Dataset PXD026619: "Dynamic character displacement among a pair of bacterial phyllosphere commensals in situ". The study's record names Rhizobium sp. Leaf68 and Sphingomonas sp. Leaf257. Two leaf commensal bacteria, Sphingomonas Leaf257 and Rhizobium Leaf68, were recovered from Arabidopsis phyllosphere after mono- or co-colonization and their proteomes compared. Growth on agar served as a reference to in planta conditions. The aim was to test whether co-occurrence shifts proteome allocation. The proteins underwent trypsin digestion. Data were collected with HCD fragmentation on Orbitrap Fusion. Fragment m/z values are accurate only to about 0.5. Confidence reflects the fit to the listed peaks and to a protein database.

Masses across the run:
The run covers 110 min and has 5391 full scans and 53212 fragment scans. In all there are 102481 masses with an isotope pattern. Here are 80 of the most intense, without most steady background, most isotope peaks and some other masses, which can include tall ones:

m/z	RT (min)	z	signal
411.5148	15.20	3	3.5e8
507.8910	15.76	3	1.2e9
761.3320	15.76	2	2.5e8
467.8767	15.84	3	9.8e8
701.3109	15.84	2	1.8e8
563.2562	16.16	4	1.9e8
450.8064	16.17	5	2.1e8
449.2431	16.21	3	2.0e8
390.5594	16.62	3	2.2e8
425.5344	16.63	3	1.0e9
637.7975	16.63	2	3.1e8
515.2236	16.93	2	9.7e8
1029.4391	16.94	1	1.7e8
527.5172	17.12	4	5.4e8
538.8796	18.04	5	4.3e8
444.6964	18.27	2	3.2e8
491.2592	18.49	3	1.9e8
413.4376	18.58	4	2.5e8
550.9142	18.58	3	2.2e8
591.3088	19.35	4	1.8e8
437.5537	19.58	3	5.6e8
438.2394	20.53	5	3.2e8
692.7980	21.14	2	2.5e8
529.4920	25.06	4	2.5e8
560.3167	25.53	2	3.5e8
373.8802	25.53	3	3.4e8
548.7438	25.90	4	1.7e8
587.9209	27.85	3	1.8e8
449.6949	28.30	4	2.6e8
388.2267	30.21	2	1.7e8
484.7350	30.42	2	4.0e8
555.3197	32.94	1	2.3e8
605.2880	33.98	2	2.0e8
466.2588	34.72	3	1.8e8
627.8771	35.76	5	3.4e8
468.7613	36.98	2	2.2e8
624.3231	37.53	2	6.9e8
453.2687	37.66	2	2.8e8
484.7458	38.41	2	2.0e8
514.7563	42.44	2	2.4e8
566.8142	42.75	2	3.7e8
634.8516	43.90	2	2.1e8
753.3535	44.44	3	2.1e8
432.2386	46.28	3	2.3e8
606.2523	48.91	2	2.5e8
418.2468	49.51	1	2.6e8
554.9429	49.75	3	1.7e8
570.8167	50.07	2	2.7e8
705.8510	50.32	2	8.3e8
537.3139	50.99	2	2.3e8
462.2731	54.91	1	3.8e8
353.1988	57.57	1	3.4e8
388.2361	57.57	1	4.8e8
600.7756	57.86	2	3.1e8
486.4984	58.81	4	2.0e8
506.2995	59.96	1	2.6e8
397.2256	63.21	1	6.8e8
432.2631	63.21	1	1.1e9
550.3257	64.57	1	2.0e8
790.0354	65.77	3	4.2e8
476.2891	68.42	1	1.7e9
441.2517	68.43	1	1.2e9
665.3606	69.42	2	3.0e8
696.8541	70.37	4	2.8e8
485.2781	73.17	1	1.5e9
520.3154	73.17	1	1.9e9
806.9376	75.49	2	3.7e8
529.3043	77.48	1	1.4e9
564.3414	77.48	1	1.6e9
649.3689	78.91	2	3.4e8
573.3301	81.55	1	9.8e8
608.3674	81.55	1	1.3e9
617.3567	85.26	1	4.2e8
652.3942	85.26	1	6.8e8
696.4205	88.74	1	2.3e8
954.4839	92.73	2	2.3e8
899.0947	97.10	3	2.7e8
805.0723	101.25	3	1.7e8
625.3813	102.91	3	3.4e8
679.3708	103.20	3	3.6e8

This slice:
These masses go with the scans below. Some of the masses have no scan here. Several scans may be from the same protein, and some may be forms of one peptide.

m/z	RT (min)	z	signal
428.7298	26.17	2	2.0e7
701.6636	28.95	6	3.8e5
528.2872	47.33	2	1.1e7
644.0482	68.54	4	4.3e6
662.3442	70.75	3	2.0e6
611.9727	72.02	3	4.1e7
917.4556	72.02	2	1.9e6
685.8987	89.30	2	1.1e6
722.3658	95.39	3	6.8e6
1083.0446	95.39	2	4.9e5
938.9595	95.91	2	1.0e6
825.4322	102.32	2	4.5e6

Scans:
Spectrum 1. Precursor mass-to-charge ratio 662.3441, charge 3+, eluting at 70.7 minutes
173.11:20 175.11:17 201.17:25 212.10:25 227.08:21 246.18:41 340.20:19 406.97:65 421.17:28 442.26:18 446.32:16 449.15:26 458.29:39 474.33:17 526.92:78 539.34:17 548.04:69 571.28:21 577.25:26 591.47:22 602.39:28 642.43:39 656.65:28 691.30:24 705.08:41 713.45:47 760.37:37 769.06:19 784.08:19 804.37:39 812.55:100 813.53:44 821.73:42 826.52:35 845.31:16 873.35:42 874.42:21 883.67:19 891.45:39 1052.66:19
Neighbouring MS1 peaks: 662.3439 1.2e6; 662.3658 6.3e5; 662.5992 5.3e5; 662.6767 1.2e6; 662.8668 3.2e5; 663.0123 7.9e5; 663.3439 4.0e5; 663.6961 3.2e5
Potential peptides:
  QM(ox)GFPQVSVSHEVSPLVK (very low)
  PEPPPPPGGPDHPPRERR (very low)
The fragments do not clearly separate these candidates.
Protein: 5-oxoprolinase (ELH90_13070, A0A7M3DV90, Rhizobium leguminosarum), if the peptide is right
Peaks accounted for, taking the likeliest candidate:
mz,ion
548.04,y(10)++
873.35,b(8)-H2O+
246.18,y(2)+
705.08,y(13)++
891.45,b(8)+
642.43,y(6)+
804.37,b(7)+
656.65,precursor-H2O+++
577.25,b(5)+
591.47,y(11)++

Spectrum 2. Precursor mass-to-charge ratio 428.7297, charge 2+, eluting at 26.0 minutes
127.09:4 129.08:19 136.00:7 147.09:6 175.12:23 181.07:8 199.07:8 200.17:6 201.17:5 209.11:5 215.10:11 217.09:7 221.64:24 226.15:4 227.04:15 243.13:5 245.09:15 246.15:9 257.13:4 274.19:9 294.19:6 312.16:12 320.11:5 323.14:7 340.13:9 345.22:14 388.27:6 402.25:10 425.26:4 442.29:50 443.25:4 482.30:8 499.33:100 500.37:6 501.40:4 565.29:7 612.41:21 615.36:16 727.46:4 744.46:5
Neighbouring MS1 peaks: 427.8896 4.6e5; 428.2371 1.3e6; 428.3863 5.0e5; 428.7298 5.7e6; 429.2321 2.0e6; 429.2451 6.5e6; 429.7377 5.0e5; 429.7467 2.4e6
Potential peptides:
  EDIGPAVR (very high)
Protein: UTP--glucose-1-phosphate uridylyltransferase (galU, A0ABU5LPB8, Sphingomonas sanguinis)
Peaks accounted for:
mz,ion
499.33,y(5)+
442.29,y(4)+
221.64,y(4)++
175.12,y(1)+
612.41,y(6)+
245.09,b(2)+
227.04,b(2)-H2O+
345.22,y(3)+
340.13,b(3)-H2O+
274.19,y(2)+
482.30,y(5)-NH3+
565.29,b(6)-H2O+
217.09,a(2)+
500.37,y(5)+ M+1
425.26,y(4)-NH3+
727.46,y(7)+
257.13,y(2)-NH3+
443.25,y(4)+ M+1

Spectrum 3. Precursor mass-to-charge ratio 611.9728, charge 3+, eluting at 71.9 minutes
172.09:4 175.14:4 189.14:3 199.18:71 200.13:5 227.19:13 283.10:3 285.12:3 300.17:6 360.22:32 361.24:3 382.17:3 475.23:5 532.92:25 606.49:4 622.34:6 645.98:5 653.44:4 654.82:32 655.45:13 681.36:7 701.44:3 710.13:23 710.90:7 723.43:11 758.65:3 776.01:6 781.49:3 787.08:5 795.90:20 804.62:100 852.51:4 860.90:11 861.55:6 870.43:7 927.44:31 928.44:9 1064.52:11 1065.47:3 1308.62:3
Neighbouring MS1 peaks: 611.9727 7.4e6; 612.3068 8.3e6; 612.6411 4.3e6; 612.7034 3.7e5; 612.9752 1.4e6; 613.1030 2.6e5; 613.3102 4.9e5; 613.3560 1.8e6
Potential peptides:
  LIGNQPFHGFTFDGQR (very high)
Protein: UTP--glucose-1-phosphate uridylyltransferase (galU, A0ABU5LPB8, Sphingomonas sanguinis)
Peaks accounted for:
mz,ion
804.62,y(14)++
199.18,a(2)+
654.82,y(11)++
360.22,y(3)+
927.44,y(8)+
532.92,y(9)++
710.13,y(12)-H2O++
227.19,b(2)+
1064.52,y(9)+
723.43,y(6)+
860.90,y(15)++
928.44,y(8)+ M+1
870.43,y(7)+
776.01,y(13)++
622.34,y(5)+
645.98,y(11)-H2O++
475.23,y(4)+
175.14,y(1)+
606.49,y(10)++
1065.47,y(9)+ M+1
1308.62,y(11)+
361.24,y(3)+ M+1
285.12,y(2)-H2O+

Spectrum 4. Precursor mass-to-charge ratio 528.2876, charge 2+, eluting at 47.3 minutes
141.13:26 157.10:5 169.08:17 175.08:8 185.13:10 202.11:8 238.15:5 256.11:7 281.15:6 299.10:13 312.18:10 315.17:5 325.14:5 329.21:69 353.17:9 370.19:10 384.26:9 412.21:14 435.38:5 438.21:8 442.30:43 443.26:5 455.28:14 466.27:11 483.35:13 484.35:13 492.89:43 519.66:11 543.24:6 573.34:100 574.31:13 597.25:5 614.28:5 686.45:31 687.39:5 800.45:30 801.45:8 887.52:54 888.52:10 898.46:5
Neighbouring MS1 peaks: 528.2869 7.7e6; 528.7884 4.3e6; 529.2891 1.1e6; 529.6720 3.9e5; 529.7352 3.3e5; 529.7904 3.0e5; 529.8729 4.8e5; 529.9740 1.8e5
Potential peptides:
  APSNLMIPGR (very high)
Protein: UTP--glucose-1-phosphate uridylyltransferase (galU, A0ABU5LPB8, Sphingomonas sanguinis)
Peaks accounted for:
mz,ion
573.34,y(5)+
329.21,y(3)+
887.52,y(8)+
492.89,y(9)++
442.30,y(4)+
686.45,y(6)+
800.45,y(7)+
141.13,a(2)+
169.08,b(2)+
455.28,a(5)+
574.31,y(5)+ M+1
483.35,b(5)+
466.27,b(5)-NH3+
312.18,y(3)-NH3+
370.19,b(4)+
888.52,y(8)+ M+1
353.17,b(4)-NH3+
801.45,y(7)+ M+1
175.08,y(1)+
256.11,b(3)+
157.10,y(1)-H2O+
238.15,b(3)-H2O+
597.25,b(6)-NH3+
443.26,y(4)+ M+1
614.28,b(6)+
687.39,y(6)+ M+1
435.38,y(8)-H2O++

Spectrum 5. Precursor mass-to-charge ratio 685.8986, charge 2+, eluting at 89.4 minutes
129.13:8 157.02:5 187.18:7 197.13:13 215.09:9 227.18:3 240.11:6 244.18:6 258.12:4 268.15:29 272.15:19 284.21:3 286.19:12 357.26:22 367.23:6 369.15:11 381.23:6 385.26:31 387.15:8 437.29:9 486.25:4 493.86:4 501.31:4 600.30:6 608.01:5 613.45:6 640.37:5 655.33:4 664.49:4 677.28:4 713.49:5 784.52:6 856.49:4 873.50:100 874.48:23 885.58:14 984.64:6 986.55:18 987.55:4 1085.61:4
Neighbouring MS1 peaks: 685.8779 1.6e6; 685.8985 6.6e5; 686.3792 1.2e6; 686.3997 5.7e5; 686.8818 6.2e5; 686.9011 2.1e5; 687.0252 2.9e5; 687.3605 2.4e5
Potential peptides:
  (carb)-LTEVTALVEKPK (high)
Protein: UTP--glucose-1-phosphate uridylyltransferase (galU, A0ABU5LPB8, Sphingomonas sanguinis)
Peaks accounted for:
mz,ion
357.26,y(6)++
885.58,y(8)+
369.15,b(3)-H2O+
129.13,a(1)+ or y(1)-H2O+
387.15,b(3)+
240.11,b(2)-H2O+
984.64,y(9)+
784.52,y(7)+
600.30,y(5)+
244.18,y(2)+
608.01,y(11)++
713.49,y(6)+
640.37,b(6)-H2O+
157.02,b(1)+
258.12,b(2)+
501.31,y(4)+
486.25,b(4)+
227.18,y(2)-NH3+

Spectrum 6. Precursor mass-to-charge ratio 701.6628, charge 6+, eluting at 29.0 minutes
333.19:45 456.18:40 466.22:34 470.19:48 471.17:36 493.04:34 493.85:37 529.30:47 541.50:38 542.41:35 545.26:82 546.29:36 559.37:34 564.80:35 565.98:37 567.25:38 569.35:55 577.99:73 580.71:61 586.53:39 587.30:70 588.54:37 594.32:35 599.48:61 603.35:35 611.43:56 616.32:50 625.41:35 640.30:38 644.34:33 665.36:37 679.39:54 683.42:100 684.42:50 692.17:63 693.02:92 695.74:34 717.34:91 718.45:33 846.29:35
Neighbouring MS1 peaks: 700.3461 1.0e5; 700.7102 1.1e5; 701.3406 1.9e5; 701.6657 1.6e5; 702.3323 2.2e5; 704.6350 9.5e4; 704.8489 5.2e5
Potential peptides: no reliable match

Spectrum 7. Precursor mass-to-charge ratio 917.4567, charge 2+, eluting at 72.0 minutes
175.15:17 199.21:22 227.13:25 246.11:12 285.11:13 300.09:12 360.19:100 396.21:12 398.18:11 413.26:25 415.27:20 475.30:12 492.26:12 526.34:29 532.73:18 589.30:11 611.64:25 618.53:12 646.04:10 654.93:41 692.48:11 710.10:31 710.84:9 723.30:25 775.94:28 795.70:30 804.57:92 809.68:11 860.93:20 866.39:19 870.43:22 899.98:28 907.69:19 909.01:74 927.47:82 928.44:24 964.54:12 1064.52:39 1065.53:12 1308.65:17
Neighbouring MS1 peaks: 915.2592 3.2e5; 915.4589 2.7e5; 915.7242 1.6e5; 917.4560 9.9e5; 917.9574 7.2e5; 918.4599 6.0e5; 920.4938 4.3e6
The same neutral mass as scan 3, at another charge and at about the same time. Shared peaks include that scan's y(8)+, y(9)+, y(9)++, y(11)+, y(11)++, y(13)++, y(14)++ and y(15)++.
Potential peptides:
  LIGNQPFHGFTFDGQR (very high)
Protein: UTP--glucose-1-phosphate uridylyltransferase (galU, A0ABU5LPB8, Sphingomonas sanguinis)
Peaks accounted for:
mz,ion
360.19,y(3)+
804.57,y(14)++
927.47,y(8)+
654.93,y(11)++
1064.52,y(9)+
710.10,y(12)-H2O++
526.34,b(5)+
775.94,y(13)++
227.13,b(2)+
723.30,y(6)+
928.44,y(8)+ M+1
870.43,y(7)+
199.21,a(2)+
860.93,y(15)++
532.73,y(9)++
175.15,y(1)+
1308.65,y(11)+
285.11,y(2)-H2O+
1065.53,y(9)+ M+1
475.30,y(4)+
964.54,b(9)+
398.18,b(4)+
646.04,y(11)-H2O++

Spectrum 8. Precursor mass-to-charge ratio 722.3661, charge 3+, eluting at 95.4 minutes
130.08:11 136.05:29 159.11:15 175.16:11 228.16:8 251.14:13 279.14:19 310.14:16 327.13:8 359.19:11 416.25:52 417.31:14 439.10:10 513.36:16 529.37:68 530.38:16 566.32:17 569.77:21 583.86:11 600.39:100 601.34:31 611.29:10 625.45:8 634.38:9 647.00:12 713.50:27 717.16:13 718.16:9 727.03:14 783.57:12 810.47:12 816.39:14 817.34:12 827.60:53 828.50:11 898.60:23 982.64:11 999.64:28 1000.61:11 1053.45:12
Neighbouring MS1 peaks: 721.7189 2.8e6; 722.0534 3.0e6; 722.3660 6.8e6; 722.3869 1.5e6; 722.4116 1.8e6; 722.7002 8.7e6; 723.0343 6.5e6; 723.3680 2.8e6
Potential peptides:
  YDC(cam)GDKAGWLTANLALGLAR (very high)
Protein: UTP--glucose-1-phosphate uridylyltransferase (galU, A0ABU5LPB8, Sphingomonas sanguinis)
Peaks accounted for:
mz,ion
600.39,y(6)+
529.37,y(5)+
827.60,y(8)+
416.25,y(4)+
601.34,y(6)+ M+1
136.05,imm(Y)
999.64,y(10)+
713.50,y(7)+
898.60,y(9)+
279.14,b(2)+
530.38,y(5)+ M+1
159.11,imm(W)
417.31,y(4)+ M+1
727.03,b(13)++
251.14,a(2)+
783.57,b(14)++
1053.45,b(9)+
175.16,y(1)+
583.86,b(10)++
982.64,y(10)-NH3+
1000.61,y(10)+ M+1
828.50,y(8)+ M+1
359.19,y(3)+
439.10,b(3)+
611.29,b(5)+
634.38,b(11)++
625.45,b(11)-H2O++
228.16,y(2)-H2O+

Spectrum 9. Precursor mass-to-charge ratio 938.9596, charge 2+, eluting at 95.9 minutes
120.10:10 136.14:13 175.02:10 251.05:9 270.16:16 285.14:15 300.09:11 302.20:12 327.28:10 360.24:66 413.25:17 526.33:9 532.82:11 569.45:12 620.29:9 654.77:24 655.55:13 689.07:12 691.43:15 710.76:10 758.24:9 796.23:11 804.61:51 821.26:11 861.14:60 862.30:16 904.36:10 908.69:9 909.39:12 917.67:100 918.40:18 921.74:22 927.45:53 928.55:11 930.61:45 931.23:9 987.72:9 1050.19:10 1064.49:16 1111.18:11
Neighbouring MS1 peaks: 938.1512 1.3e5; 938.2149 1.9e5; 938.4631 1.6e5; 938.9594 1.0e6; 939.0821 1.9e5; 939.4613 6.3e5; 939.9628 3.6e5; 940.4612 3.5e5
Compared with scan 7, the neutral mass is about 43.01 Da heavier. The peaks in common include that scan's y(1)+, y(3)+, y(8)+, y(9)+, y(9)++, y(11)++, y(14)++ and y(15)++. Shifted by that mass: that scan's b(2)+ to 270.16, b(5)+ to 569.45.
Potential peptides:
  (carb)-LIGNQPFHGFTFDGQR (moderate)
Protein: UTP--glucose-1-phosphate uridylyltransferase (galU, A0ABU5LPB8, Sphingomonas sanguinis), if the peptide is right
Peaks accounted for:
mz,ion
360.24,y(3)+
861.14,y(15)++
927.45,y(8)+
804.61,y(14)++
654.77,y(11)++
413.25,a(4)+
270.16,b(2)+
1064.49,y(9)+
285.14,y(2)-H2O+
909.39,y(8)-H2O+
569.45,b(5)+
928.55,y(8)+ M+1
532.82,y(9)++
120.10,imm(F)
175.02,y(1)+
327.28,b(3)+

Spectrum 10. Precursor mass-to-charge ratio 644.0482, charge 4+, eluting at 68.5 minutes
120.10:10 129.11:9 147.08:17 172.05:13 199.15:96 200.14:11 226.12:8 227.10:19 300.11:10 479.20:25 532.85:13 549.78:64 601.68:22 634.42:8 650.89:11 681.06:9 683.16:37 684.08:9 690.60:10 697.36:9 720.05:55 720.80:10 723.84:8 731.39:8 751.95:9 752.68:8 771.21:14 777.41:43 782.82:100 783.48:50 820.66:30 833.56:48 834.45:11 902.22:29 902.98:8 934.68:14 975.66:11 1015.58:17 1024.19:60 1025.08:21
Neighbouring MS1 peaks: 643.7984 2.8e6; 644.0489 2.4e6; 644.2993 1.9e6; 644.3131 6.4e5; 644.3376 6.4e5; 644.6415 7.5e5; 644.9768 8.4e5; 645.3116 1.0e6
Potential peptides:
  LIGNQPFHGFTFDGQRYDC(cam)GDK at M+1 (very high)
Protein: UTP--glucose-1-phosphate uridylyltransferase (galU, A0ABU5LPB8, Sphingomonas sanguinis)
Peaks accounted for:
mz,ion
782.82,y(20)+++
199.15,a(2)+
549.78,y(9)++
1024.19,y(17)++
833.56,y(14)++
683.16,y(17)+++
820.66,y(21)+++
902.22,y(15)++
479.20,y(4)+
601.68,y(15)+++
227.10,b(2)+
147.08,y(1)+
771.21,b(20)+++
975.66,y(16)++
650.89,y(16)+++
120.10,imm(F)
129.11,y(1)-H2O+
731.39,y(12)++

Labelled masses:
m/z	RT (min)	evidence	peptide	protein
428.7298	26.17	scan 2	EDIGPAVR	galU
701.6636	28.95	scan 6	unknown	-
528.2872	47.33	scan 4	APSNLMIPGR	galU
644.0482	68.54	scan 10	LIGNQPFHGFTFDGQRYDC(cam)GDK at M+1	galU
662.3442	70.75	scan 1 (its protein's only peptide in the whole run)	QM(ox)GFPQVSVSHEVSPLVK (only a guess)	5-oxoprolinase (A0A7M3DV90), if the peptide is right (rests on one peptide)
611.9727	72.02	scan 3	LIGNQPFHGFTFDGQR	galU
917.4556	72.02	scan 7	LIGNQPFHGFTFDGQR	galU
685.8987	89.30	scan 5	(carb)-LTEVTALVEKPK	galU
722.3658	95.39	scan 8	YDC(cam)GDKAGWLTANLALGLAR	galU
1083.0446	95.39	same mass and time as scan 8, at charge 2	YDC(cam)GDKAGWLTANLALGLAR	galU
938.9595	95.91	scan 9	(carb)-LIGNQPFHGFTFDGQR (uncertain)	galU, if the peptide is right
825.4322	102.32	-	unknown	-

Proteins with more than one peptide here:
- Scans 2, 3, 4, 5, 7, 8 and 10: 6 peptides of UTP--glucose-1-phosphate uridylyltransferase (galU, A0ABU5LPB8, Sphingomonas sanguinis). These scans cover residues 181-192, 195-204 and 235-278 of its 286 residues. Scan 9 may belong here too.